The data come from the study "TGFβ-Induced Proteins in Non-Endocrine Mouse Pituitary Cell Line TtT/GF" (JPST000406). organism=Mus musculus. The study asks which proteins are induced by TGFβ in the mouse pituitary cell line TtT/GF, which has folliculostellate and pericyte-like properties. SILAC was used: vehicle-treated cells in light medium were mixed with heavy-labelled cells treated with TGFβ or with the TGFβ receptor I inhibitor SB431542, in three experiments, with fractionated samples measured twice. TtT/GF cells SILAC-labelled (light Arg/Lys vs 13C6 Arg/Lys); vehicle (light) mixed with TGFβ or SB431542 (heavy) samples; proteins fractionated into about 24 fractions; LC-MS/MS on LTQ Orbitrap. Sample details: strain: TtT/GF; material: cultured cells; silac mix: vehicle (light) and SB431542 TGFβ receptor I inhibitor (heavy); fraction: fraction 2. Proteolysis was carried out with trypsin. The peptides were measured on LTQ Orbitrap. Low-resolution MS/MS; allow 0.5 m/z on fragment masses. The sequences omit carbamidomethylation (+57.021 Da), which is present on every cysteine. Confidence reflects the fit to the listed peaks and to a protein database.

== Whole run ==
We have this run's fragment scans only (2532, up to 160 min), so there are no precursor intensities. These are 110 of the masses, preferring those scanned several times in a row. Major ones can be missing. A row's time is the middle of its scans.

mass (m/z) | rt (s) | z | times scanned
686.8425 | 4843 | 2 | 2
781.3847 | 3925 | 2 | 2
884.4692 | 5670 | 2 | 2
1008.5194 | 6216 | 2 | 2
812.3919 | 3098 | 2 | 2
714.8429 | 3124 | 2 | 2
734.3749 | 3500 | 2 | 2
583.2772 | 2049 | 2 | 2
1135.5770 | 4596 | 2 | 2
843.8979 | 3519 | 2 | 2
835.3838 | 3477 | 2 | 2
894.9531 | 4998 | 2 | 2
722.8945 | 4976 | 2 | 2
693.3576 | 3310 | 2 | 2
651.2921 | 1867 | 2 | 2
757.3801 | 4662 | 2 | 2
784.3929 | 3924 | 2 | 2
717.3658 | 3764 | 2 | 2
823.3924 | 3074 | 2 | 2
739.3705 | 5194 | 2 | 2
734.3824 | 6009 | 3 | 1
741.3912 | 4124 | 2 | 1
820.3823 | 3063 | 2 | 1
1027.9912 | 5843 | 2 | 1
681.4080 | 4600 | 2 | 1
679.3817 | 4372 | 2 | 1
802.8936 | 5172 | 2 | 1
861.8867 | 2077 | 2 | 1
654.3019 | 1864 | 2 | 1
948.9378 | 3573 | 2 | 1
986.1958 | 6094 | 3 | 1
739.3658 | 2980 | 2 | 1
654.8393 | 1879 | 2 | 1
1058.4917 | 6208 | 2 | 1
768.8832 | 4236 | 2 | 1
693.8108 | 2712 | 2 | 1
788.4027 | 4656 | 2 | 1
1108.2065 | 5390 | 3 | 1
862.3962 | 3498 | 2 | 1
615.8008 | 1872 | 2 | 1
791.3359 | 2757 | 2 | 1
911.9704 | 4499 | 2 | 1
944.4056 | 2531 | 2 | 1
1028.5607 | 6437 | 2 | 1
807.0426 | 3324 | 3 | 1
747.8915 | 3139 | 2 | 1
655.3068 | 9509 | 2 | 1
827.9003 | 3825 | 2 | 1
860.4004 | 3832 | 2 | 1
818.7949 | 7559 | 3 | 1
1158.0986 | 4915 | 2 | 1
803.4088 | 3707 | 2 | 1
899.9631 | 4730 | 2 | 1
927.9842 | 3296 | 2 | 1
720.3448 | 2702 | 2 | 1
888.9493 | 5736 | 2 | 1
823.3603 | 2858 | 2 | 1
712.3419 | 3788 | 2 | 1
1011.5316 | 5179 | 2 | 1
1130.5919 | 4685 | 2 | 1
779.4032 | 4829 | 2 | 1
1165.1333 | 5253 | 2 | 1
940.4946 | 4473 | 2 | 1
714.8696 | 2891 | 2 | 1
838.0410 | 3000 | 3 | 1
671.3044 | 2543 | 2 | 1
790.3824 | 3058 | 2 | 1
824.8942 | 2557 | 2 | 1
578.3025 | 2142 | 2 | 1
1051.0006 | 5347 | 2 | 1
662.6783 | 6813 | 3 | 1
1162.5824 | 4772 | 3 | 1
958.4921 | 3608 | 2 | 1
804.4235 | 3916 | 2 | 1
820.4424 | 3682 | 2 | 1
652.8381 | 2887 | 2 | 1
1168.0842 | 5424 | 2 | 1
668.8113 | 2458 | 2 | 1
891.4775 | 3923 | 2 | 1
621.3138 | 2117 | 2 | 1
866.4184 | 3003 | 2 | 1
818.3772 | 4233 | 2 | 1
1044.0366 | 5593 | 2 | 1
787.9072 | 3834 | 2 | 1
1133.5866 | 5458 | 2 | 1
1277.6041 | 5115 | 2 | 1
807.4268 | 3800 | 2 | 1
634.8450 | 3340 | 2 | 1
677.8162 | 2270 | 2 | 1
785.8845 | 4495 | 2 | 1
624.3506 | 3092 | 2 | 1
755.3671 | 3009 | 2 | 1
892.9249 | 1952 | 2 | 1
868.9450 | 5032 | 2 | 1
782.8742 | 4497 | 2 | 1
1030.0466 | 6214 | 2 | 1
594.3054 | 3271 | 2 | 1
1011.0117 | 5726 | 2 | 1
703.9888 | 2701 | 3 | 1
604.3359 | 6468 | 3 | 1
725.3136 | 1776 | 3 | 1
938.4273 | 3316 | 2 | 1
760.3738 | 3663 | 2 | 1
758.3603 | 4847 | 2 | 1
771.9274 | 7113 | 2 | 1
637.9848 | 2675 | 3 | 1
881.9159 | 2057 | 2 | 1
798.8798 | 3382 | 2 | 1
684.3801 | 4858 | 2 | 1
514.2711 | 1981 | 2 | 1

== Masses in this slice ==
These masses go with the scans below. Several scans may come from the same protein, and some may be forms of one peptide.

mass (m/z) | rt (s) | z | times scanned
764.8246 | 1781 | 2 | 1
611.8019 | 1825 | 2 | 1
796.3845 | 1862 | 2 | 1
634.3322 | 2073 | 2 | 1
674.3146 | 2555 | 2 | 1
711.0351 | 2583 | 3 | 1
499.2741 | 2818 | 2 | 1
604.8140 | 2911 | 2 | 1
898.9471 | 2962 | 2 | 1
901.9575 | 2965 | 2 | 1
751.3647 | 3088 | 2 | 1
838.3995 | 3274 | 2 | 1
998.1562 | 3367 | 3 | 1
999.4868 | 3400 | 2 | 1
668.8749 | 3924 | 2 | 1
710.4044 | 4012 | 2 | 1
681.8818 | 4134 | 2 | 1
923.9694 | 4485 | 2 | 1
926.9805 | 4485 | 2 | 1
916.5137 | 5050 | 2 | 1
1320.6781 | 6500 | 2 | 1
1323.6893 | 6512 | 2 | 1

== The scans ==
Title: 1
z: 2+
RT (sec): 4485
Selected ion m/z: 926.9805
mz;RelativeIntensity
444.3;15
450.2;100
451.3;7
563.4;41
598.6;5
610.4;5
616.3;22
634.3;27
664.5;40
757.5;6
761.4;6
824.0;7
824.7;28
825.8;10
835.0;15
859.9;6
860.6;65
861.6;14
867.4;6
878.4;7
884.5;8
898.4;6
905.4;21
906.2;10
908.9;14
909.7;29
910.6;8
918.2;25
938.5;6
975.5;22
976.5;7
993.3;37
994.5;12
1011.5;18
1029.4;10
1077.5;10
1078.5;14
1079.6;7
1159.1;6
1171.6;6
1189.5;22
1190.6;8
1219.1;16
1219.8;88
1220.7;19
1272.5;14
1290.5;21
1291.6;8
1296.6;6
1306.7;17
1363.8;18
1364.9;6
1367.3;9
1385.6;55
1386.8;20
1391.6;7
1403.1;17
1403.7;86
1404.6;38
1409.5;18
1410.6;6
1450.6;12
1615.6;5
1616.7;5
Proposed peptide: AIFASGSPFDPVTLPDGR[+6.0201]
Certainty: 99%
From: NADP-dependent malic enzyme (Me1, P06801)
Fragment ions:
| m/z | ion |
|---|---|
| 450.2 | y4 |
| 451.3 | y4 isotope |
| 563.4 | y5 |
| 610.4 | y11²⁺ |
| 616.3 | b7-H2O |
| 634.3 | b7 |
| 664.5 | y6 |
| 761.4 | y15²⁺ |
| 835.0 | y16²⁺ |
| 860.6 | y8 |
| 861.6 | y8 isotope |
| 878.4 | b9 |
| 918.2 | precursor-H2O²⁺ |
| 975.5 | y9 |
| 976.5 | y9 isotope |
| 993.3 | b10 |
| 994.5 | b10 isotope |
| 1171.6 | b12-H2O |
| 1189.5 | b12 |
| 1190.6 | b12 isotope |
| 1219.8 | y11 |
| 1220.7 | y11 isotope |
| 1272.5 | b13-H2O |
| 1290.5 | b13 |
| 1291.6 | b13 isotope |
| 1306.7 | y12 |
| 1363.8 | y13 |
| 1364.9 | y13 isotope |
| 1385.6 | b14-H2O |
| 1386.8 | b14-H2O isotope |
| 1403.7 | b14 |
| 1404.6 | b14 isotope |
| 1450.6 | y14 |
| 1615.6 | b16 |
| 1616.7 | b16 isotope |

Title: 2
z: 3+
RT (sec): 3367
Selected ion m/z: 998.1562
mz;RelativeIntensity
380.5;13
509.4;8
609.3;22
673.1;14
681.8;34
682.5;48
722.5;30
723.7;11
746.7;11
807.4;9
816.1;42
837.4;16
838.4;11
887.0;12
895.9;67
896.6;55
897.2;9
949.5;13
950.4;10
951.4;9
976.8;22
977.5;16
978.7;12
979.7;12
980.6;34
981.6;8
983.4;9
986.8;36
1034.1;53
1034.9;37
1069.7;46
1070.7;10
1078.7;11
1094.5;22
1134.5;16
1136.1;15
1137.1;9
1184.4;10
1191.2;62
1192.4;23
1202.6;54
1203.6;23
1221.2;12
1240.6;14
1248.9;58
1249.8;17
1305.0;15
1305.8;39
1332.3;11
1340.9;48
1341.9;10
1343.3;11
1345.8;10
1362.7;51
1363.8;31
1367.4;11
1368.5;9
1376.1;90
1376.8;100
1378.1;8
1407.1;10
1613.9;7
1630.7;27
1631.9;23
Proposed peptide: LQAALDNEAGGR[+6.0201]PAMEPGNGSLDLGGDAAGR[+6.0201]
Certainty: 99%
From: Heterogeneous nuclear ribonucleoprotein U (Hnrnpu, Q8VEK3)
Fragment ions:
| m/z | ion |
|---|---|
| 609.3 | y7 |
| 681.8 | y15²⁺ |
| 722.5 | y8 |
| 723.7 | y8 isotope |
| 746.7 | y16²⁺ |
| 816.1 | b16²⁺ |
| 837.4 | y9 |
| 887.0 | y19-H2O²⁺ |
| 895.9 | y19²⁺ |
| 976.8 | y20²⁺ |
| 983.4 | b10 |
| 1034.1 | y22²⁺ |
| 1069.7 | y23²⁺ |
| 1078.7 | b22²⁺ |
| 1094.5 | y12 |
| 1134.5 | y24²⁺ |
| 1136.1 | b23²⁺ |
| 1191.2 | y25²⁺ |
| 1202.6 | b12 |
| 1203.6 | b12 isotope |
| 1221.2 | b25²⁺ |
| 1248.9 | y26²⁺ |
| 1305.0 | y27²⁺ |
| 1340.9 | y28²⁺ |
| 1362.7 | y15 |
| 1363.8 | y15 isotope |
| 1367.4 | y29-H2O²⁺ |
| 1376.1 | y29²⁺ |
| 1378.1 | b29²⁺ |
| 1407.1 | b30²⁺ |
| 1613.9 | b16-NH3 |
| 1630.7 | b16 |
| 1631.9 | b16 isotope |

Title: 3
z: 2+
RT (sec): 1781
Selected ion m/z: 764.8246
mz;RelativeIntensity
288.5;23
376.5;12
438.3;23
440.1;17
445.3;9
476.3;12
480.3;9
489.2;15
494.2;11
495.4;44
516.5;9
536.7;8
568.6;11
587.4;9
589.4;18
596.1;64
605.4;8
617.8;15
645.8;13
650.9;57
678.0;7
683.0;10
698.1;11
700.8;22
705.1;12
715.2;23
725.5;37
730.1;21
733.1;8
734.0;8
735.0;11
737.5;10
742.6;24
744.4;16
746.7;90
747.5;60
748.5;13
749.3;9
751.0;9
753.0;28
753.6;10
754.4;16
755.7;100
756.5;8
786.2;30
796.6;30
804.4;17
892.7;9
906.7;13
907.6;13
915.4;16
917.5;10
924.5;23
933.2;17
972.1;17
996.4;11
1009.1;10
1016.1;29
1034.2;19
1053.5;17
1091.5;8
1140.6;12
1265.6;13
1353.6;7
Proposed peptide: EVCSEQAETGPCR[+6.0201]
Certainty: 99%
From: Amyloid-beta precursor protein (App, P12023)
Fragment ions:
| m/z | ion |
|---|---|
| 438.3 | y3 |
| 476.3 | b4 |
| 495.4 | y4 |
| 587.4 | b5-H2O |
| 596.1 | y5 |
| 605.4 | b5 |
| 650.9 | y11²⁺ |
| 725.5 | y6 |
| 755.7 | precursor-H2O²⁺ |
| 796.6 | y7 |
| 804.4 | b7 |
| 907.6 | y8-NH3 |
| 915.4 | b8-H2O |
| 924.5 | y8 |
| 1053.5 | y9 |
| 1091.5 | b10 |
| 1140.6 | y10 |

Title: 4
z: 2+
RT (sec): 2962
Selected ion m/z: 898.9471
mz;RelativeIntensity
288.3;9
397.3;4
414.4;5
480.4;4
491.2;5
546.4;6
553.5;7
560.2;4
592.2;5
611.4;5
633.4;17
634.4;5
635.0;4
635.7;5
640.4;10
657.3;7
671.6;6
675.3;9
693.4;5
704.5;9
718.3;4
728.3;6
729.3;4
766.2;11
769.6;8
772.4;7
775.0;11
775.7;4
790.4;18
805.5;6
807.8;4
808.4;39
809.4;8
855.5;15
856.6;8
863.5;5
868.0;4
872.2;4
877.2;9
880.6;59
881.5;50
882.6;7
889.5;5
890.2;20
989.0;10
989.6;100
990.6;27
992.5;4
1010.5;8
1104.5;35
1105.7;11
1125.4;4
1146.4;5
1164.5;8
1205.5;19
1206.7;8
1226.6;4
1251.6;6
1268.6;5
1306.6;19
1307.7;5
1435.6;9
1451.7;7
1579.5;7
Proposed peptide: TFIETTDPSTASSLQAK
Certainty: 99%
From: Dystonin (Dst, Q91ZU6)
Fragment ions:
| m/z | ion |
|---|---|
| 491.2 | b4 |
| 546.4 | y5 |
| 592.2 | b5 |
| 633.4 | y6 |
| 634.4 | y6 isotope |
| 675.3 | b6-H2O |
| 693.4 | b6 |
| 704.5 | y7 |
| 718.3 | y14²⁺ |
| 775.0 | y15²⁺ |
| 790.4 | b7-H2O |
| 805.5 | y8 |
| 808.4 | b7 |
| 809.4 | b7 isotope |
| 890.2 | precursor-H2O²⁺ |
| 989.6 | y10 |
| 990.6 | y10 isotope |
| 992.5 | b9 |
| 1104.5 | y11 |
| 1105.7 | y11 isotope |
| 1146.4 | b11-H2O |
| 1164.5 | b11 |
| 1205.5 | y12 |
| 1251.6 | b12 |
| 1306.6 | y13 |
| 1307.7 | y13 isotope |
| 1435.6 | y14 |
| 1451.7 | b14 |

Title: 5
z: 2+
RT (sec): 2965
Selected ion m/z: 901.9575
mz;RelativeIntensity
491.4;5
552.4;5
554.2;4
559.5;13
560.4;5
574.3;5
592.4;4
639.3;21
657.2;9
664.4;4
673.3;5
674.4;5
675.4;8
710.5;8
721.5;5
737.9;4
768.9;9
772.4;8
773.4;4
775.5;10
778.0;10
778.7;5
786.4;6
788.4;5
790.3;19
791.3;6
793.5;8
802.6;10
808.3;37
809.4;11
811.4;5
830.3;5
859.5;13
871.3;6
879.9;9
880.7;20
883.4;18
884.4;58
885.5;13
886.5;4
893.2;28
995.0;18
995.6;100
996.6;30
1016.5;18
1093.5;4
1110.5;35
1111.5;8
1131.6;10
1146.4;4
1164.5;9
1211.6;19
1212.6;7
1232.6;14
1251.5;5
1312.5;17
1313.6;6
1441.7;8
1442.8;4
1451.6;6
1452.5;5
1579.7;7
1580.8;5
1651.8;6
Relative to scan 4, the neutral mass is about 6.02 Da heavier. Shared peaks include scan 4's b4, b7, b11, b12 and b14. Shifted by that mass: scan 4's y5 to 552.4, y6 to 639.3, y7 to 710.5, y8 to 811.4, y10 to 995.6.
Proposed peptide: TFIETTDPSTASSLQAK[+6.0201]
Certainty: 99%
From: Dystonin (Dst, Q91ZU6)
Fragment ions:
| m/z | ion |
|---|---|
| 491.4 | b4 |
| 552.4 | y5 |
| 574.3 | b5-H2O |
| 639.3 | y6 |
| 675.4 | b6-H2O |
| 710.5 | y7 |
| 721.5 | y14²⁺ |
| 768.9 | y15-H2O²⁺ |
| 778.0 | y15²⁺ |
| 790.3 | b7-H2O |
| 793.5 | y8-H2O |
| 808.3 | b7 |
| 809.4 | b7 isotope |
| 811.4 | y8 |
| 893.2 | precursor-H2O²⁺ |
| 995.6 | y10 |
| 996.6 | y10 isotope |
| 1110.5 | y11 |
| 1111.5 | y11 isotope |
| 1164.5 | b11 |
| 1211.6 | y12 |
| 1212.6 | y12 isotope |
| 1251.5 | b12 |
| 1312.5 | y13 |
| 1313.6 | y13 isotope |
| 1441.7 | y14 |
| 1442.8 | y14 isotope |
| 1451.6 | b14 |
| 1452.5 | b14 isotope |
| 1579.7 | b15 |
| 1580.8 | b15 isotope |

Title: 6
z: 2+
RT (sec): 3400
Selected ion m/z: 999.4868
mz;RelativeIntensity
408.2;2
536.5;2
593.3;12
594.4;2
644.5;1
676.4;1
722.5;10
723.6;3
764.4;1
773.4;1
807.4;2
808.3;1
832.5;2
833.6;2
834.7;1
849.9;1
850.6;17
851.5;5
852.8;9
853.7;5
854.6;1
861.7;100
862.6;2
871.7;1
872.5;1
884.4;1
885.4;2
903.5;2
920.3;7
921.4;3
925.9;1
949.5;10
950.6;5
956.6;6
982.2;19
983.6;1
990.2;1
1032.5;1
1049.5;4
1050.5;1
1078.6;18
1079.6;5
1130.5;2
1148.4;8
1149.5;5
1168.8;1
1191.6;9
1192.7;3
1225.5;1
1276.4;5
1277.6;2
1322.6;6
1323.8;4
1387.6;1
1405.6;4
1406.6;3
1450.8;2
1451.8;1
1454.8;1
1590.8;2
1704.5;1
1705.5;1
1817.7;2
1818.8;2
Proposed peptide: FEPSSQMIEVQEGQNLR[+6.0201]
Certainty: 99%
From: BOS complex subunit NOMO1 (Nomo1, Q6GQT9)
Fragment ions:
| m/z | ion |
|---|---|
| 593.3 | y5 |
| 594.4 | y5 isotope |
| 722.5 | y6 |
| 723.6 | y6 isotope |
| 807.4 | b7 |
| 808.3 | b7 isotope |
| 850.6 | y7 |
| 851.5 | y7 isotope |
| 861.7 | y15²⁺ |
| 920.3 | b8 |
| 921.4 | b8 isotope |
| 949.5 | y8 |
| 950.6 | y8 isotope |
| 1049.5 | b9 |
| 1050.5 | b9 isotope |
| 1078.6 | y9 |
| 1079.6 | y9 isotope |
| 1148.4 | b10 |
| 1149.5 | b10 isotope |
| 1191.6 | y10 |
| 1192.7 | y10 isotope |
| 1276.4 | b11 |
| 1322.6 | y11 |
| 1323.8 | y11 isotope |
| 1405.6 | b12 |
| 1406.6 | b12 isotope |
| 1450.8 | y12 |
| 1451.8 | y12 isotope |

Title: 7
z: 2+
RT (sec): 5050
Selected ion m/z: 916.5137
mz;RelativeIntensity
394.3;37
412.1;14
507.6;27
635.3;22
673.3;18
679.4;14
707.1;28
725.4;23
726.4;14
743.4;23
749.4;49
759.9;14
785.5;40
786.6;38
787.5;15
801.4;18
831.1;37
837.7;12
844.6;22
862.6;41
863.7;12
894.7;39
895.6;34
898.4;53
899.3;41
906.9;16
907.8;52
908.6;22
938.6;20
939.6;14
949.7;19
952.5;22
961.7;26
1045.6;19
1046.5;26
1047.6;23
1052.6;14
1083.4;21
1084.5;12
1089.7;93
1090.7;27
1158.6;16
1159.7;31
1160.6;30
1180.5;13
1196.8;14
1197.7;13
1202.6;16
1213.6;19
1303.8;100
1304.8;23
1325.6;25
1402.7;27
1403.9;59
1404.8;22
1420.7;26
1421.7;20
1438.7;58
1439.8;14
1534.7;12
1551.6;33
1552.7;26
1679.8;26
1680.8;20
Proposed peptide: ENDAVTIQVLNQLIQK[+6.0201]
Certainty: 99%
From: Vacuolar protein sorting-associated protein 35 (Vps35, Q9EQH3)
Fragment ions:
| m/z | ion |
|---|---|
| 394.3 | y3 |
| 412.1 | b4-H2O |
| 507.6 | y4 |
| 635.3 | y5 |
| 725.4 | b7-H2O |
| 743.4 | b7 |
| 749.4 | y6 |
| 844.6 | y7-H2O |
| 862.6 | y7 |
| 863.7 | y7 isotope |
| 907.8 | precursor-H2O²⁺ |
| 952.5 | b9-H2O |
| 961.7 | y8 |
| 1083.4 | b10 |
| 1084.5 | b10 isotope |
| 1089.7 | y9 |
| 1090.7 | y9 isotope |
| 1180.5 | b11-NH3 |
| 1202.6 | y10 |
| 1303.8 | y11 |
| 1304.8 | y11 isotope |
| 1325.6 | b12 |
| 1402.7 | y12 |
| 1420.7 | b13-H2O |
| 1438.7 | b13 |
| 1439.8 | b13 isotope |
| 1534.7 | b14-NH3 |
| 1551.6 | b14 |
| 1552.7 | b14 isotope |
| 1679.8 | b15 |
| 1680.8 | b15 isotope |

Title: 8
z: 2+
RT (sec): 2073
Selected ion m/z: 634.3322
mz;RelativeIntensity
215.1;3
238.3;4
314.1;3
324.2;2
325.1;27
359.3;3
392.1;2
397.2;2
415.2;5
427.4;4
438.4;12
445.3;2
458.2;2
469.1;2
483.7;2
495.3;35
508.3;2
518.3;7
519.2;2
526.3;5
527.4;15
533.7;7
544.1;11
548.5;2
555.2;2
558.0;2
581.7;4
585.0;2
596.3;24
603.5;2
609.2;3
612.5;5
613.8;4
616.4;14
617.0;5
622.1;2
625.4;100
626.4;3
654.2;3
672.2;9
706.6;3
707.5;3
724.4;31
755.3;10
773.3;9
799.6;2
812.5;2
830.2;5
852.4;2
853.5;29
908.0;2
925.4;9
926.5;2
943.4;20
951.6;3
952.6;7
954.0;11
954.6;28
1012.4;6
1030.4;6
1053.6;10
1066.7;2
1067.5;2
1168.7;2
Proposed peptide: VDVTEQTGLSGR[+6.0201]
Certainty: 99%
From: Thioredoxin-related transmembrane protein 1 (Tmx1, Q8VBT0)
Fragment ions:
| m/z | ion |
|---|---|
| 215.1 | b2 |
| 238.3 | y2 |
| 314.1 | b3 |
| 325.1 | y3 |
| 415.2 | b4 |
| 427.4 | y8²⁺ |
| 438.4 | y4 |
| 495.3 | y5 |
| 526.3 | b5-H2O |
| 527.4 | y10²⁺ |
| 544.1 | b5 |
| 585.0 | y11²⁺ |
| 596.3 | y6 |
| 625.4 | precursor-H2O²⁺ |
| 654.2 | b6-H2O |
| 672.2 | b6 |
| 724.4 | y7 |
| 755.3 | b7-H2O |
| 773.3 | b7 |
| 812.5 | b8-H2O |
| 830.2 | b8 |
| 853.5 | y8 |
| 925.4 | b9-H2O |
| 943.4 | b9 |
| 954.6 | y9 |
| 1012.4 | b10-H2O |
| 1030.4 | b10 |
| 1053.6 | y10 |

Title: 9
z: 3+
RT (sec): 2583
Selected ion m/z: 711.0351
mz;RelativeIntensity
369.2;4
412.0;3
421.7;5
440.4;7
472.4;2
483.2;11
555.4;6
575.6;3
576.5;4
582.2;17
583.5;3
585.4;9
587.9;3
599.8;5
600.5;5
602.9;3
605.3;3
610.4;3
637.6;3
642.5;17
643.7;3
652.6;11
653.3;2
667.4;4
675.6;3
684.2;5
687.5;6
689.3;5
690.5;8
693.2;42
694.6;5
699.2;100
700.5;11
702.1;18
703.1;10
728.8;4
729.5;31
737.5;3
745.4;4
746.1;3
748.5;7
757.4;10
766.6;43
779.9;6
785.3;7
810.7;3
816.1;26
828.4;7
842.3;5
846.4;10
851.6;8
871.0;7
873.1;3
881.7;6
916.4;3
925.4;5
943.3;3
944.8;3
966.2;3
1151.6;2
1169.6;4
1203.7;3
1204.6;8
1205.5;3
Proposed peptide: EATQAVLDK[+6.0201]PETLSSDASTR[+6.0201]
Certainty: 99%
From: Very long-chain specific acyl-CoA dehydrogenase, mitochondrial (Acadvl, P50544)
Fragment ions:
| m/z | ion |
|---|---|
| 369.2 | y3 |
| 440.4 | y4 |
| 483.2 | b5-H2O |
| 555.4 | y5 |
| 582.2 | b6-H2O |
| 585.4 | y11²⁺ |
| 600.5 | b6 |
| 642.5 | y6 |
| 643.7 | y6 isotope |
| 652.6 | y12²⁺ |
| 693.2 | b13-H2O²⁺ |
| 702.1 | b13²⁺ |
| 729.5 | y7 |
| 766.6 | y14²⁺ |
| 816.1 | y15²⁺ |
| 828.4 | b8 |
| 846.4 | b16²⁺ |
| 851.6 | y16²⁺ |
| 966.2 | y18²⁺ |
| 1169.6 | y11 |

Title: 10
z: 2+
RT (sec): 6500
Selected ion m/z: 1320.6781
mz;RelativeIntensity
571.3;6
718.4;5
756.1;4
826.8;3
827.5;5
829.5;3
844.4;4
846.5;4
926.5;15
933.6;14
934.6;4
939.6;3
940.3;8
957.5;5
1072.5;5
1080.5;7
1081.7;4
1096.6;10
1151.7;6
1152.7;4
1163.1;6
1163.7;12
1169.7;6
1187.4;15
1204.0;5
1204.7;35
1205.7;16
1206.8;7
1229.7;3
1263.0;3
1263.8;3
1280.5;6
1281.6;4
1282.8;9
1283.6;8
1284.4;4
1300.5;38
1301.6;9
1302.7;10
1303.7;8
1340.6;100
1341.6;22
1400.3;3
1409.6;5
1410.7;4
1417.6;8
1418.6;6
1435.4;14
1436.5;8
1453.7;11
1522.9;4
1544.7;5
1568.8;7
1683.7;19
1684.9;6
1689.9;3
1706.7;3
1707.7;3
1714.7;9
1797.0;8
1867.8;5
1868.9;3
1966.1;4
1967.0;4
Proposed peptide: QFLLAAEAIDDIPFGITSNSGVFSK
Certainty: 90%
From: Protein disulfide-isomerase (P4hb, P09103)
Fragment ions:
| m/z | ion |
|---|---|
| 827.5 | b8-NH3 |
| 844.4 | b8 |
| 926.5 | y9 |
| 939.6 | b9-H2O |
| 940.3 | b9-NH3 |
| 957.5 | b9 |
| 1072.5 | b10 |
| 1096.6 | y11 |
| 1169.7 | b11-H2O |
| 1187.4 | b11 |
| 1283.6 | b12-NH3 |
| 1284.4 | b12-NH3 isotope |
| 1300.5 | b12 |
| 1301.6 | b12 isotope |
| 1340.6 | y13 |
| 1341.6 | y13 isotope |
| 1453.7 | y14 |
| 1544.7 | b14 |
| 1568.8 | y15 |
| 1683.7 | y16 |
| 1684.9 | y16 isotope |
| 1714.7 | b16 |
| 1797.0 | y17 |
| 1867.8 | y18 |
| 1868.9 | y18 isotope |

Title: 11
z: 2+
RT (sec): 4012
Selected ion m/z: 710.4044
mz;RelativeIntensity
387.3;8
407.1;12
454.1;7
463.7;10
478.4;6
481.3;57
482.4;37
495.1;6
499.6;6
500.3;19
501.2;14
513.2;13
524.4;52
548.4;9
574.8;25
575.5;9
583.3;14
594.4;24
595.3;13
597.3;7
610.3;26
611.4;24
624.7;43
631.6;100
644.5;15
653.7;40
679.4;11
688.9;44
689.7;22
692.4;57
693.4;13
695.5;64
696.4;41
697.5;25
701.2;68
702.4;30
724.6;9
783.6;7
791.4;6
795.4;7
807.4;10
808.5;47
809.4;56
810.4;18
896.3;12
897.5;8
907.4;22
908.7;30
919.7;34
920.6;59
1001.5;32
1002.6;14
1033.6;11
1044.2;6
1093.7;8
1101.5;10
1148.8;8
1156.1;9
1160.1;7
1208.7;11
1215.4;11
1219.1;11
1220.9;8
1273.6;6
Proposed peptide: SLGEIPIVESEIK[+6.0201]
Certainty: 98%
From: Coatomer subunit beta (Copb1, Q9JIF7)
Fragment ions:
| m/z | ion |
|---|---|
| 387.3 | b4 |
| 500.3 | b5 |
| 594.4 | y5-NH3 |
| 597.3 | b6 |
| 701.2 | precursor-H2O²⁺ |
| 791.4 | b8-H2O |
| 809.4 | b8 |
| 810.4 | b8 isotope |
| 920.6 | y8 |
| 1033.6 | y9 |

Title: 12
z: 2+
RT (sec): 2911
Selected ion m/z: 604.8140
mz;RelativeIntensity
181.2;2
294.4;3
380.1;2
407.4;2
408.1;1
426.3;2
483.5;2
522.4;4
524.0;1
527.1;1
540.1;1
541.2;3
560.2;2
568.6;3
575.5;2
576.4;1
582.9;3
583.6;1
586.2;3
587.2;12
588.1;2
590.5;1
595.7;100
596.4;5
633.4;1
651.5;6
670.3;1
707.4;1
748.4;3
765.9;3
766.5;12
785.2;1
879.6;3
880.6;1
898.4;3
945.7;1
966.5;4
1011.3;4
Proposed peptide: QNSLDEDLIR[+6.0201]
Certainty: 99%
From: Ubiquitin-like modifier-activating enzyme 1 (Uba1, Q02053)
Fragment ions:
| m/z | ion |
|---|---|
| 294.4 | y2 |
| 407.4 | y3 |
| 426.3 | b4-NH3 |
| 522.4 | y4 |
| 541.2 | b5-NH3 |
| 595.7 | precursor-H2O²⁺ |
| 651.5 | y5 |
| 748.4 | y6-H2O |
| 766.5 | y6 |
| 879.6 | y7 |
| 880.6 | y7 isotope |
| 898.4 | b8-NH3 |
| 966.5 | y8 |

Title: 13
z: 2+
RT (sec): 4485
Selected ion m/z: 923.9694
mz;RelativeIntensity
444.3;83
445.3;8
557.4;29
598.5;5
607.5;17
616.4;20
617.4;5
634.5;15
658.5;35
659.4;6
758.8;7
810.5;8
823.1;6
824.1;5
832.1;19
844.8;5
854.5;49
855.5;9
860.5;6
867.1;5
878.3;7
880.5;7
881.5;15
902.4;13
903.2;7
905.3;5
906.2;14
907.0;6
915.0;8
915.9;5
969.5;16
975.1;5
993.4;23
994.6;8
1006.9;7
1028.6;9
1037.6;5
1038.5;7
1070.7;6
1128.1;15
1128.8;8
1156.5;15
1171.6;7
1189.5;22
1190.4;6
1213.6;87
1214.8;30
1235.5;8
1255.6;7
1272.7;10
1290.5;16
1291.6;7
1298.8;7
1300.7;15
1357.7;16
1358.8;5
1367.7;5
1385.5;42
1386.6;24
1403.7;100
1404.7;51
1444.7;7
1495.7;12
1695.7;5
Against scan 1, this peptide measures about 6.02 Da lighter. The peaks in common include that scan's b7, b9, b10, b12, b13 and b14. Moved by the same mass: scan 1's y4 to 444.3, y5 to 557.4, y6 to 658.5, y8 to 854.5, y9 to 969.5.
Proposed peptide: AIFASGSPFDPVTLPDGR
Certainty: 99%
From: NADP-dependent malic enzyme (Me1, P06801)
Fragment ions:
| m/z | ion |
|---|---|
| 444.3 | y4 |
| 445.3 | y4 isotope |
| 557.4 | y5 |
| 607.5 | y11²⁺ |
| 616.4 | b7-H2O |
| 617.4 | b7-H2O isotope |
| 634.5 | b7 |
| 658.5 | y6 |
| 659.4 | y6 isotope |
| 832.1 | y16²⁺ |
| 854.5 | y8 |
| 855.5 | y8 isotope |
| 860.5 | b9-H2O |
| 878.3 | b9 |
| 915.0 | precursor-H2O²⁺ |
| 969.5 | y9 |
| 993.4 | b10 |
| 994.6 | b10 isotope |
| 1171.6 | b12-H2O |
| 1189.5 | b12 |
| 1190.4 | b12 isotope |
| 1213.6 | y11 |
| 1214.8 | y11 isotope |
| 1272.7 | b13-H2O |
| 1290.5 | b13 |
| 1291.6 | b13 isotope |
| 1300.7 | y12 |
| 1357.7 | y13 |
| 1358.8 | y13 isotope |
| 1403.7 | b14 |
| 1404.7 | b14 isotope |
| 1444.7 | y14 |

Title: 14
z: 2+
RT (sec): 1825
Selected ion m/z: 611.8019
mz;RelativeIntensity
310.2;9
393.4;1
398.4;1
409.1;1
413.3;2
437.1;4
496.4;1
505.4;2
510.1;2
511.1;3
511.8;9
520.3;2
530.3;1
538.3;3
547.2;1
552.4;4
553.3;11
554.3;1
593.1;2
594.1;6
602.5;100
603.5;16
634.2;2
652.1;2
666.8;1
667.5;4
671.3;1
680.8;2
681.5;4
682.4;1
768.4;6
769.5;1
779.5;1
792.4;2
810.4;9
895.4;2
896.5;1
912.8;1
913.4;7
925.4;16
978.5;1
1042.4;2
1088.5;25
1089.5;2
Proposed peptide: K[+6.0201]YDEELEER[+6.0201]
Certainty: 99%
From: Transgelin (Tagln, P37804)
Fragment ions:
| m/z | ion |
|---|---|
| 310.2 | y2 |
| 552.4 | y4 |
| 602.5 | precursor-H2O²⁺ |
| 681.5 | y5 |
| 682.4 | y5 isotope |
| 810.4 | y6 |
| 913.4 | b7 |
| 925.4 | y7 |
| 1088.5 | y8 |
| 1089.5 | y8 isotope |

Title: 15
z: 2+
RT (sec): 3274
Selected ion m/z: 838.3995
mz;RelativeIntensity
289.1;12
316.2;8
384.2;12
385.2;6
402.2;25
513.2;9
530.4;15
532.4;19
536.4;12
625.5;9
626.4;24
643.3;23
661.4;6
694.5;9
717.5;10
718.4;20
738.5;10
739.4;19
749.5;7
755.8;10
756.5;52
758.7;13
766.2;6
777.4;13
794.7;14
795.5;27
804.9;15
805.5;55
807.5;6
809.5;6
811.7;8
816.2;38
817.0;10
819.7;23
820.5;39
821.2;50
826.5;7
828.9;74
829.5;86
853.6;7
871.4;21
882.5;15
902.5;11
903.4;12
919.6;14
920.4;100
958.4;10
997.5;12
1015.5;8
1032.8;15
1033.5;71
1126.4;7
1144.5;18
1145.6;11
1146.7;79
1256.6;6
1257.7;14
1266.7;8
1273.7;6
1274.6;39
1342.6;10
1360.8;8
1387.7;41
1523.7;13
Proposed peptide: CQLQLLDSGESEYK[+6.0201]
Certainty: 99%
From: Protein mono-ADP-ribosyltransferase PARP3 (Parp3, Q3ULW8)
Fragment ions:
| m/z | ion |
|---|---|
| 289.1 | b2 |
| 316.2 | y2 |
| 384.2 | b3-H2O |
| 402.2 | b3 |
| 513.2 | b4-NH3 |
| 530.4 | b4 |
| 532.4 | y4 |
| 625.5 | b5-H2O |
| 626.4 | b5-NH3 |
| 643.3 | b5 |
| 661.4 | y5 |
| 694.5 | y12²⁺ |
| 718.4 | y6 |
| 738.5 | b6-H2O |
| 739.4 | b6-NH3 |
| 749.5 | y13-H2O²⁺ |
| 756.5 | b6 |
| 758.7 | y13²⁺ |
| 805.5 | y7 |
| 829.5 | precursor-H2O²⁺ |
| 853.6 | b7-H2O |
| 871.4 | b7 |
| 902.5 | y8-H2O |
| 903.4 | y8-NH3 |
| 920.4 | y8 |
| 958.4 | b8 |
| 997.5 | b9-H2O |
| 1015.5 | b9 |
| 1033.5 | y9 |
| 1126.4 | b10-H2O |
| 1144.5 | b10 |
| 1145.6 | b10 isotope |
| 1146.7 | y10 |
| 1256.6 | y11-H2O |
| 1257.7 | y11-NH3 |
| 1274.6 | y11 |
| 1342.6 | b12-H2O |
| 1360.8 | b12 |
| 1387.7 | y12 |
| 1523.7 | b13 |

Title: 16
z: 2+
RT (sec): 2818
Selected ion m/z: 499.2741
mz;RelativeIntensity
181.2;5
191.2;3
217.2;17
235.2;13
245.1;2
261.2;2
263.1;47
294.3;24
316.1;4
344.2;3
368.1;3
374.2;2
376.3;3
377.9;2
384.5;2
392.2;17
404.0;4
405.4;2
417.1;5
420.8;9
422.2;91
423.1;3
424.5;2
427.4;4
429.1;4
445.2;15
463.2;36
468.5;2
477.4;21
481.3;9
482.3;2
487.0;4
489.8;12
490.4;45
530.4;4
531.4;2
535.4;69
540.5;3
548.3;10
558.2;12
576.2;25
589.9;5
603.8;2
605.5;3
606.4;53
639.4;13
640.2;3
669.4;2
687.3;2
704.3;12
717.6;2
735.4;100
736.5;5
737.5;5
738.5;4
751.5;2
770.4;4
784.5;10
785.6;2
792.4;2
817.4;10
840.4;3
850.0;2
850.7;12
Proposed peptide: FDEAIQLR[+6.0201]
Certainty: 99%
From: ATP-dependent 6-phosphofructokinase, liver type (Pfkl, P12382)
Fragment ions:
| m/z | ion |
|---|---|
| 181.2 | y1 |
| 235.2 | a2 |
| 245.1 | b2-H2O |
| 263.1 | b2 |
| 294.3 | y2 |
| 374.2 | b3-H2O |
| 392.2 | b3 |
| 422.2 | y3 |
| 423.1 | y3 isotope |
| 445.2 | b4-H2O |
| 463.2 | b4 |
| 490.4 | precursor-H2O²⁺ |
| 535.4 | y4 |
| 548.3 | a5 |
| 558.2 | b5-H2O |
| 576.2 | b5 |
| 606.4 | y5 |
| 687.3 | b6-NH3 |
| 704.3 | b6 |
| 735.4 | y6 |
| 736.5 | y6 isotope |
| 817.4 | b7 |

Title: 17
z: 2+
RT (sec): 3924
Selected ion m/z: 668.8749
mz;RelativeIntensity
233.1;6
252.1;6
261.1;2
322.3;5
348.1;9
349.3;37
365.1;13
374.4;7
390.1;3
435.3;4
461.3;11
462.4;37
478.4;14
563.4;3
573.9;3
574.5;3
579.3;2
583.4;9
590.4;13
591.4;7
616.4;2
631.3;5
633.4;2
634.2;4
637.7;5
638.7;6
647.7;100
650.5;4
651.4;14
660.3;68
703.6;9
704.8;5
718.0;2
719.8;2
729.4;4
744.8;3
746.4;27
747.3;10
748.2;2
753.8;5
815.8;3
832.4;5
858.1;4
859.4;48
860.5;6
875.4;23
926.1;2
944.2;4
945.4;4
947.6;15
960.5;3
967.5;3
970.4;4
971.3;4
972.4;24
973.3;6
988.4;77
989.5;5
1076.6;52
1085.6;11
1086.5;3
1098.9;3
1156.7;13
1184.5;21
Proposed peptide: FIEDELQIPVK[+6.0201]
Certainty: 99%
From: Adenylosuccinate synthetase isozyme 2 (Adss2, P46664)
Fragment ions:
| m/z | ion |
|---|---|
| 233.1 | a2 |
| 252.1 | y2 |
| 261.1 | b2 |
| 349.3 | y3 |
| 390.1 | b3 |
| 462.4 | y4 |
| 590.4 | y5 |
| 616.4 | b5-H2O |
| 634.2 | b5 |
| 660.3 | precursor-H2O²⁺ |
| 703.6 | y6 |
| 729.4 | b6-H2O |
| 832.4 | y7 |
| 875.4 | b7 |
| 947.6 | y8 |
| 960.5 | a8 |
| 988.4 | b8 |
| 989.5 | b8 isotope |
| 1076.6 | y9 |
| 1085.6 | b9 |
| 1086.5 | b9 isotope |
| 1156.7 | a10 |

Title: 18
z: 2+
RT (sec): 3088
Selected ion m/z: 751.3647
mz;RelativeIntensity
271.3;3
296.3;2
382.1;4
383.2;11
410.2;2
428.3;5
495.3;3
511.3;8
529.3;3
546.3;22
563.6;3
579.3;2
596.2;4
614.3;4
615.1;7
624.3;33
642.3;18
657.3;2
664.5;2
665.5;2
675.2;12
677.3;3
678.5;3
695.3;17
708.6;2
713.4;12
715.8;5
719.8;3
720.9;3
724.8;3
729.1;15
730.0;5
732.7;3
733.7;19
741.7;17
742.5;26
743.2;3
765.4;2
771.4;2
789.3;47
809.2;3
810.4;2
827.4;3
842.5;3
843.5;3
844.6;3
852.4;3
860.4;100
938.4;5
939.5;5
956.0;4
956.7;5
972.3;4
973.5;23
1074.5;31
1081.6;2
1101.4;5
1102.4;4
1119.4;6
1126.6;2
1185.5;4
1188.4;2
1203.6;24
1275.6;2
Proposed peptide: AGGIETIANEYSDR[+6.0201]
Certainty: 99%
From: Heat shock 70 kDa protein 4 (Hspa4, Q61316)
Fragment ions:
| m/z | ion |
|---|---|
| 271.3 | a4 |
| 296.3 | y2 |
| 383.2 | y3 |
| 410.2 | b5-H2O |
| 428.3 | b5 |
| 511.3 | b6-H2O |
| 546.3 | y4 |
| 624.3 | b7-H2O |
| 642.3 | b7 |
| 657.3 | y5-H2O |
| 675.2 | y5 |
| 695.3 | b8-H2O |
| 713.4 | b8 |
| 715.8 | y13²⁺ |
| 742.5 | precursor-H2O²⁺ |
| 771.4 | y6-H2O |
| 789.3 | y6 |
| 827.4 | b9 |
| 860.4 | y7 |
| 938.4 | b10-H2O |
| 939.5 | b10-NH3 |
| 973.5 | y8 |
| 1074.5 | y9 |
| 1119.4 | b11 |
| 1185.5 | y10-H2O |
| 1203.6 | y10 |

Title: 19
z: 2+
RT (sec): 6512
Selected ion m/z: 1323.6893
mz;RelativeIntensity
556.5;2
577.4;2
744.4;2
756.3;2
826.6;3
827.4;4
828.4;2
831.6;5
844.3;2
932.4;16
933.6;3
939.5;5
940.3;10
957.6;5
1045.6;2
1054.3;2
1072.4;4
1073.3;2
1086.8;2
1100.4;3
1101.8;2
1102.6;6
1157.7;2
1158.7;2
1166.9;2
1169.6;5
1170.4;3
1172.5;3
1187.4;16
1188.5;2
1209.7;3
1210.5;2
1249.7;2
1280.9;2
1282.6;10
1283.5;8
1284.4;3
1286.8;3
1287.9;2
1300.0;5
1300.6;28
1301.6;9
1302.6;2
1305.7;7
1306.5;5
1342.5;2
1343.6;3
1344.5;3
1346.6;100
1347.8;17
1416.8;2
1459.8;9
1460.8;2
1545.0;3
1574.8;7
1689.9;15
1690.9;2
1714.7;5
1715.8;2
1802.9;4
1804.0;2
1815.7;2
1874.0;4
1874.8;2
Against scan 10, the neutral mass is about 6.02 Da heavier. Recurring here: that scan's b9, b10, b11, b12, b14 and b16. Shifted by that mass: that scan's y9 to 932.4, y11 to 1102.6, y13 to 1346.6, y14 to 1459.8, y15 to 1574.8.
Proposed peptide: QFLLAAEAIDDIPFGITSNSGVFSK[+6.0201]
Certainty: 99%
From: Protein disulfide-isomerase (P4hb, P09103)
Fragment ions:
| m/z | ion |
|---|---|
| 744.4 | y7 |
| 826.6 | b8-H2O |
| 827.4 | b8-NH3 |
| 828.4 | b8-NH3 isotope |
| 831.6 | y8 |
| 932.4 | y9 |
| 933.6 | y9 isotope |
| 939.5 | b9-H2O |
| 940.3 | b9-NH3 |
| 957.6 | b9 |
| 1045.6 | y10 |
| 1072.4 | b10 |
| 1073.3 | b10 isotope |
| 1102.6 | y11 |
| 1169.6 | b11-H2O |
| 1170.4 | b11-NH3 |
| 1187.4 | b11 |
| 1188.5 | b11 isotope |
| 1249.7 | y12 |
| 1282.6 | b12-H2O |
| 1283.5 | b12-H2O isotope |
| 1300.6 | b12 |
| 1301.6 | b12 isotope |
| 1346.6 | y13 |
| 1347.8 | y13 isotope |
| 1459.8 | y14 |
| 1460.8 | y14 isotope |
| 1545.0 | b14 |
| 1574.8 | y15 |
| 1689.9 | y16 |
| 1690.9 | y16 isotope |
| 1714.7 | b16 |
| 1715.8 | b16 isotope |
| 1802.9 | y17 |
| 1804.0 | y17 isotope |
| 1874.0 | y18 |
| 1874.8 | y18 isotope |

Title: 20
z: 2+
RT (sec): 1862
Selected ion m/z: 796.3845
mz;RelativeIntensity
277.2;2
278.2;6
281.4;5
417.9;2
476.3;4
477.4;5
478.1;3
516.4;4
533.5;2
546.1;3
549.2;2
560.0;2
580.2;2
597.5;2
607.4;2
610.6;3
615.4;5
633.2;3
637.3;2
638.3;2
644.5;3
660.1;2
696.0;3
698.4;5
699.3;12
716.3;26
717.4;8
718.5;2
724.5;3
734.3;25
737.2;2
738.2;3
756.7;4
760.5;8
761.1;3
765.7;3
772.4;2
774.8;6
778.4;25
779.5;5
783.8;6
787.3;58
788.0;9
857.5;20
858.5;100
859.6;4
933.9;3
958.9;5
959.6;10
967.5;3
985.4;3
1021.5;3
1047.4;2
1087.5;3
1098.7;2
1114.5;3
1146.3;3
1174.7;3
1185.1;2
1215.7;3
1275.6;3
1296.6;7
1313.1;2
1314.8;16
Proposed peptide: SNDTSQTPPGETVPR[+6.0201]
Certainty: 99%
From: Calpastatin (Cast, P51125)
Fragment ions:
| m/z | ion |
|---|---|
| 278.2 | y2 |
| 607.4 | y5 |
| 615.4 | b6-H2O |
| 633.2 | b6 |
| 696.0 | y13²⁺ |
| 716.3 | b7-H2O |
| 734.3 | b7 |
| 787.3 | precursor-H2O²⁺ |
| 858.5 | y8 |
| 859.6 | y8 isotope |
| 959.6 | y9 |
| 967.5 | b10-H2O |
| 985.4 | b10 |
| 1114.5 | b11 |
| 1174.7 | y11 |
| 1215.7 | b12 |
| 1275.6 | y12 |
| 1296.6 | b13-H2O |
| 1314.8 | b13 |

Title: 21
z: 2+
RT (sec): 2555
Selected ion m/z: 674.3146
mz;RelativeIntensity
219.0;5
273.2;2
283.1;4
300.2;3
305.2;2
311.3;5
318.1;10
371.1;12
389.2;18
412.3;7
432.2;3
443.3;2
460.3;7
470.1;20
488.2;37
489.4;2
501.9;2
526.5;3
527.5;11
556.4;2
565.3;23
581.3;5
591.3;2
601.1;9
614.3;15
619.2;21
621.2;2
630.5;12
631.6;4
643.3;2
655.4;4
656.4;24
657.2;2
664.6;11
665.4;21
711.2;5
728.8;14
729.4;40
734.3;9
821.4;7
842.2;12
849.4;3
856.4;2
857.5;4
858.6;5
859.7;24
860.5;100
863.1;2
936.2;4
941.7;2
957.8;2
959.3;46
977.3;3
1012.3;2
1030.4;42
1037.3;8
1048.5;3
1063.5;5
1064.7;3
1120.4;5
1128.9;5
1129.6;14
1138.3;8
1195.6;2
Proposed peptide: SMVAVMDSDTTGK[+6.0201]
Certainty: 99%
From: Calpain small subunit 1 (Capns1, O88456)
Fragment ions:
| m/z | ion |
|---|---|
| 219.0 | b2 |
| 300.2 | b3-H2O |
| 311.3 | y3 |
| 318.1 | b3 |
| 371.1 | b4-H2O |
| 389.2 | b4 |
| 412.3 | y4 |
| 460.3 | a5 |
| 470.1 | b5-H2O |
| 488.2 | b5 |
| 489.4 | b5 isotope |
| 527.5 | y5 |
| 565.3 | y11²⁺ |
| 601.1 | b6-H2O |
| 614.3 | y6 |
| 619.2 | b6 |
| 665.4 | precursor-H2O²⁺ |
| 711.2 | y7-H2O |
| 729.4 | y7 |
| 734.3 | b7 |
| 821.4 | b8 |
| 842.2 | y8-H2O |
| 860.5 | y8 |
| 936.2 | b9 |
| 959.3 | y9 |
| 1030.4 | y10 |
| 1037.3 | b10 |
| 1120.4 | b11-H2O |
| 1129.6 | y11 |
| 1138.3 | b11 |

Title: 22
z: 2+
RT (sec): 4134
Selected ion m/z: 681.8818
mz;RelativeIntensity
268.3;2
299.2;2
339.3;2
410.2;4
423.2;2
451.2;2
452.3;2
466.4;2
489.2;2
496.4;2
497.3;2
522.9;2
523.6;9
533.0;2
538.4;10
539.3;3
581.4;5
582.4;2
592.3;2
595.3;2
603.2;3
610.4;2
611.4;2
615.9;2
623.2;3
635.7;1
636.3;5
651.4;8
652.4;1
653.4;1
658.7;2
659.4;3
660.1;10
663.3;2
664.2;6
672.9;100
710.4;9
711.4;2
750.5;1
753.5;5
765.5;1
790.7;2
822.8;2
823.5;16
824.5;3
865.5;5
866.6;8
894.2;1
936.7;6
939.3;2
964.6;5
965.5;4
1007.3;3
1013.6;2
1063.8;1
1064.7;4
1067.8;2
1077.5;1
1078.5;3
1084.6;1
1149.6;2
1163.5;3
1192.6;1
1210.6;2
Proposed peptide: QAVQILEELADK[+6.0201]
Certainty: 99%
From: Endophilin-A2 (Sh3gl1, Q62419)
Fragment ions:
| m/z | ion |
|---|---|
| 268.3 | y2 |
| 339.3 | y3 |
| 410.2 | b4-NH3 |
| 581.4 | y5 |
| 672.9 | precursor-H2O²⁺ |
| 710.4 | y6 |
| 711.4 | y6 isotope |
| 823.5 | y7 |
| 824.5 | y7 isotope |
| 936.7 | y8 |
| 1064.7 | y9 |
| 1078.5 | b10-NH3 |

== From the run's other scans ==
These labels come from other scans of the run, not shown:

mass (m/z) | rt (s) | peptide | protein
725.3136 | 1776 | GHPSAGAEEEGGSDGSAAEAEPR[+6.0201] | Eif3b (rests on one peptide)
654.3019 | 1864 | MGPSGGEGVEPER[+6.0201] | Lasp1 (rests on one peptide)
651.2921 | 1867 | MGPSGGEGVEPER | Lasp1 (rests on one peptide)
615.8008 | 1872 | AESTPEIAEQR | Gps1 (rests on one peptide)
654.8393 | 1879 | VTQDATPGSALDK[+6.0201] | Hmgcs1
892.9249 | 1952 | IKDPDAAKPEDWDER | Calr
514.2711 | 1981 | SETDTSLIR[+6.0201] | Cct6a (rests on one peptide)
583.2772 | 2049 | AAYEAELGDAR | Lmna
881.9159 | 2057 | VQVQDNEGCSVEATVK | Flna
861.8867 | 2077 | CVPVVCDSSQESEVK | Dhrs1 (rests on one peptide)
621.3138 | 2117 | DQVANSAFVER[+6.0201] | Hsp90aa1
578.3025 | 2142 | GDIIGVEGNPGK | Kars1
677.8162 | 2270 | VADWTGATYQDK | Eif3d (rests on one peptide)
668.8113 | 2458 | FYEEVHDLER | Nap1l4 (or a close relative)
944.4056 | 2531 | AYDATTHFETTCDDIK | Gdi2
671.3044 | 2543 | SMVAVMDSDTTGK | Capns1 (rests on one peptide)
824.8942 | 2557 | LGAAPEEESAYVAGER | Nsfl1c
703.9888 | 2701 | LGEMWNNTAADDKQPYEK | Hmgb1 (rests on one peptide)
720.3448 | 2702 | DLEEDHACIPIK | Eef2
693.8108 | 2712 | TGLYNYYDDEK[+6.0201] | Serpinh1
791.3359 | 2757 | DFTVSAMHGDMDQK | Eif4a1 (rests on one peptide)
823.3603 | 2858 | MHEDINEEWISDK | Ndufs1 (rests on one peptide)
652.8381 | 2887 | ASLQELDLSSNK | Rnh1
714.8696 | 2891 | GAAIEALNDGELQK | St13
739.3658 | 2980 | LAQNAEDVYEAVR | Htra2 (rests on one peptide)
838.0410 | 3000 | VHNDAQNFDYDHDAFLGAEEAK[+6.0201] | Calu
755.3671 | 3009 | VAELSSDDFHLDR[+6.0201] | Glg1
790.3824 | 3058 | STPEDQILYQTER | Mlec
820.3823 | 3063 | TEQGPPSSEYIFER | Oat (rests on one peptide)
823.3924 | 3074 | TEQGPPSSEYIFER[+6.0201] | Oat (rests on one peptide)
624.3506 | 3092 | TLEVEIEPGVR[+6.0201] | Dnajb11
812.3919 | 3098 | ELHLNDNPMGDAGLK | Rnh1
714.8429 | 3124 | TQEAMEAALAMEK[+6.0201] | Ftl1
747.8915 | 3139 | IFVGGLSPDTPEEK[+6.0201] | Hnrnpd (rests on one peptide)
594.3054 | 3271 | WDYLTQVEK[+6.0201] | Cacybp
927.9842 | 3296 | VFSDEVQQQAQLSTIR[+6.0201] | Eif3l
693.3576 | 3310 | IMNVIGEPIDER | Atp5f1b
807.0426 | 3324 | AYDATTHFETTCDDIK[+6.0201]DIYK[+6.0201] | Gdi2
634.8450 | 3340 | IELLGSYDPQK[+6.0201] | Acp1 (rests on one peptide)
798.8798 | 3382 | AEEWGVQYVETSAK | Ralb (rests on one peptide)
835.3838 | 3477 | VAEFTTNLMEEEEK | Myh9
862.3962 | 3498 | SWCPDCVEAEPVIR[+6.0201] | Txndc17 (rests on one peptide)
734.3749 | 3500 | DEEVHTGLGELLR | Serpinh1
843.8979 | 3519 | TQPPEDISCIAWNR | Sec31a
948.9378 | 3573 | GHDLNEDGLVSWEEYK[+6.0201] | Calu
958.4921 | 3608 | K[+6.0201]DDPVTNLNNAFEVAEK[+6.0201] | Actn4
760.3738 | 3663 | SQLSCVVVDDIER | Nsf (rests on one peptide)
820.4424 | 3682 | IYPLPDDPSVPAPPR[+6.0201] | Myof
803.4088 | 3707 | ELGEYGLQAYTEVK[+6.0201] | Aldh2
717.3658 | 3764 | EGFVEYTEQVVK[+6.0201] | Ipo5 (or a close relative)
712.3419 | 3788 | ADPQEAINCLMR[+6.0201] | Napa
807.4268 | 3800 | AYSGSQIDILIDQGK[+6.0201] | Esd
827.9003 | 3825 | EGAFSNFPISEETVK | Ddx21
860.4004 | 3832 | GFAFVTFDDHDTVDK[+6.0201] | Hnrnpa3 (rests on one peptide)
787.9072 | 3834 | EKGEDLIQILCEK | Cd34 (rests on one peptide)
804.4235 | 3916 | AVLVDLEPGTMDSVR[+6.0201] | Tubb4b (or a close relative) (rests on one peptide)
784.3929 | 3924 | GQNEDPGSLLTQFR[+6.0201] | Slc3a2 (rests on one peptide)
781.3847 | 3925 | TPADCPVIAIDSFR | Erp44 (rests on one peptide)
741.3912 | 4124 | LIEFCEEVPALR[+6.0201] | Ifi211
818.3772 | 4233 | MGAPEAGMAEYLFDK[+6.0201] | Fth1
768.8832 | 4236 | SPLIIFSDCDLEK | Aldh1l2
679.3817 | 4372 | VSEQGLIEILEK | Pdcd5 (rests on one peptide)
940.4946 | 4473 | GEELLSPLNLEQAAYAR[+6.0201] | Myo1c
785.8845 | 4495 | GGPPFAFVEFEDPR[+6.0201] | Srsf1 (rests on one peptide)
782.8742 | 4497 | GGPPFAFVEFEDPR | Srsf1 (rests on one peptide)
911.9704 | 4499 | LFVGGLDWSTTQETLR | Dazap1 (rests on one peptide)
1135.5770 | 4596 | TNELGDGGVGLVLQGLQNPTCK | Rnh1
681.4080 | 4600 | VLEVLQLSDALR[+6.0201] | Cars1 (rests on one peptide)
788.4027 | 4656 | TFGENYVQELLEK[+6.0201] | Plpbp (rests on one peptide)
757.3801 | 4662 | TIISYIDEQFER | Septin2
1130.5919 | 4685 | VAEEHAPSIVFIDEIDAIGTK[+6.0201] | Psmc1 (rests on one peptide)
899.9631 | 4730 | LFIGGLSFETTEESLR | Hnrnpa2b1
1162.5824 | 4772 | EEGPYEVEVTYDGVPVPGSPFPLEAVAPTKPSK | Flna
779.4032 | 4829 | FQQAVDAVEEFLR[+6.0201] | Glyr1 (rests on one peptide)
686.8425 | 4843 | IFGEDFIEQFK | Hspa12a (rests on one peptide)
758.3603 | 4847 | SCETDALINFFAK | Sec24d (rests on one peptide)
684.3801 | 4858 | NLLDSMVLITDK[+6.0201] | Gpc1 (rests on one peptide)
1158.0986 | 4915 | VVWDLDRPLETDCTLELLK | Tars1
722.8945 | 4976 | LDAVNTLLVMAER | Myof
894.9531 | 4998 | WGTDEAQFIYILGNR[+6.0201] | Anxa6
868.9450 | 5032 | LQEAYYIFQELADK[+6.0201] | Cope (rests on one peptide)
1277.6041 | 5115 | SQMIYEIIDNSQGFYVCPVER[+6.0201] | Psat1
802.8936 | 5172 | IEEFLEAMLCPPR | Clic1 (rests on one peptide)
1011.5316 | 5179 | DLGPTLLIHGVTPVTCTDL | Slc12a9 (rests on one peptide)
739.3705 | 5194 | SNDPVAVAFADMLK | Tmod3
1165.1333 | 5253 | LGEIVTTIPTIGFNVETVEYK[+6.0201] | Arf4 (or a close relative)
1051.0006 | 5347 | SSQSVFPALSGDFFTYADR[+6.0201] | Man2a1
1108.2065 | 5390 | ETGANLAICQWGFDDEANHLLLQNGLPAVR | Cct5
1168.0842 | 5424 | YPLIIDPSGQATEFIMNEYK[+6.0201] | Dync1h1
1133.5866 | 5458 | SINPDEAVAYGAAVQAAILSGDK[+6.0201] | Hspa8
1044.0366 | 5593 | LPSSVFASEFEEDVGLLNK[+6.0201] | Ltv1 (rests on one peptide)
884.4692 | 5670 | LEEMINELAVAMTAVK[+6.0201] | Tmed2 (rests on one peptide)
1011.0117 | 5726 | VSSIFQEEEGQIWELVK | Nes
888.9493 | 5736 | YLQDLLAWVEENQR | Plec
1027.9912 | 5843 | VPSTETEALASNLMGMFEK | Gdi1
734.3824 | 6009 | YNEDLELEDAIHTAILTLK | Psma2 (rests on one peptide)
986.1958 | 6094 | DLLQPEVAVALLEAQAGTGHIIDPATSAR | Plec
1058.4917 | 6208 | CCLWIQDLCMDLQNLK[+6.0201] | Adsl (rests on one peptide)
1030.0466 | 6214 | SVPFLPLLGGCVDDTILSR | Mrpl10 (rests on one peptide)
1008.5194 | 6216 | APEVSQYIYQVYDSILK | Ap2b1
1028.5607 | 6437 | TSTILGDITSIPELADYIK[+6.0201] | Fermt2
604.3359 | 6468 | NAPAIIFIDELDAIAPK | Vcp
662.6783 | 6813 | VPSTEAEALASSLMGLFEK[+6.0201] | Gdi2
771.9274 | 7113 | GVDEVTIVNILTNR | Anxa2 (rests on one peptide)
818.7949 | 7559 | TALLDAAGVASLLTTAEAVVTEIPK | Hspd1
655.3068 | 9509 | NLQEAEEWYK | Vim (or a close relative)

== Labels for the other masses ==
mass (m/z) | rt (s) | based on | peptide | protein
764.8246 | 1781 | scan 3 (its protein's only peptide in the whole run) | EVCSEQAETGPCR[+6.0201] | App (rests on one peptide)
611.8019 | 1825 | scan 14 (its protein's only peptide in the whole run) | K[+6.0201]YDEELEER[+6.0201] | Tagln (rests on one peptide)
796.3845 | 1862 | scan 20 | SNDTSQTPPGETVPR[+6.0201] | Cast
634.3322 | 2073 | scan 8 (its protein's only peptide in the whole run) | VDVTEQTGLSGR[+6.0201] | Tmx1 (rests on one peptide)
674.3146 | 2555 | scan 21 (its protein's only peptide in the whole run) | SMVAVMDSDTTGK[+6.0201] | Capns1 (rests on one peptide)
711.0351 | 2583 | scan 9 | EATQAVLDK[+6.0201]PETLSSDASTR[+6.0201] | Acadvl
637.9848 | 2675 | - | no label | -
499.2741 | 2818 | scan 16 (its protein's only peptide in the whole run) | FDEAIQLR[+6.0201] | Pfkl (rests on one peptide)
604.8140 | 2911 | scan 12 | QNSLDEDLIR[+6.0201] | Uba1
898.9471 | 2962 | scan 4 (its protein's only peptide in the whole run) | TFIETTDPSTASSLQAK | Dst (rests on one peptide)
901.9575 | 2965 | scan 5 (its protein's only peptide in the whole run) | TFIETTDPSTASSLQAK[+6.0201] | Dst (rests on one peptide)
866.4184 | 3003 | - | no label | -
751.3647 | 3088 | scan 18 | AGGIETIANEYSDR[+6.0201] | Hspa4
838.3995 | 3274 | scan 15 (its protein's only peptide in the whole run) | CQLQLLDSGESEYK[+6.0201] | Parp3 (rests on one peptide)
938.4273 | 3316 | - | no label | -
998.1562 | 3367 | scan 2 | LQAALDNEAGGR[+6.0201]PAMEPGNGSLDLGGDAAGR[+6.0201] | Hnrnpu
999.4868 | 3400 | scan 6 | FEPSSQMIEVQEGQNLR[+6.0201] | Nomo1
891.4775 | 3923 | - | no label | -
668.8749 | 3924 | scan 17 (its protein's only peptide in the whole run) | FIEDELQIPVK[+6.0201] | Adss2 (rests on one peptide)
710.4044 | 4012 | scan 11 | SLGEIPIVESEIK[+6.0201] | Copb1
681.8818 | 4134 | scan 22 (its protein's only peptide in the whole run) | QAVQILEELADK[+6.0201] | Sh3gl1 (rests on one peptide)
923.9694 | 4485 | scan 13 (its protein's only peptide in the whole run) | AIFASGSPFDPVTLPDGR | Me1 (rests on one peptide)
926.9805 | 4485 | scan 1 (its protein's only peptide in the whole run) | AIFASGSPFDPVTLPDGR[+6.0201] | Me1 (rests on one peptide)
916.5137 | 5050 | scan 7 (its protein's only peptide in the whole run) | ENDAVTIQVLNQLIQK[+6.0201] | Vps35 (rests on one peptide)
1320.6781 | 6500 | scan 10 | QFLLAAEAIDDIPFGITSNSGVFSK | P4hb
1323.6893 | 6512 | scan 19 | QFLLAAEAIDDIPFGITSNSGVFSK[+6.0201] | P4hb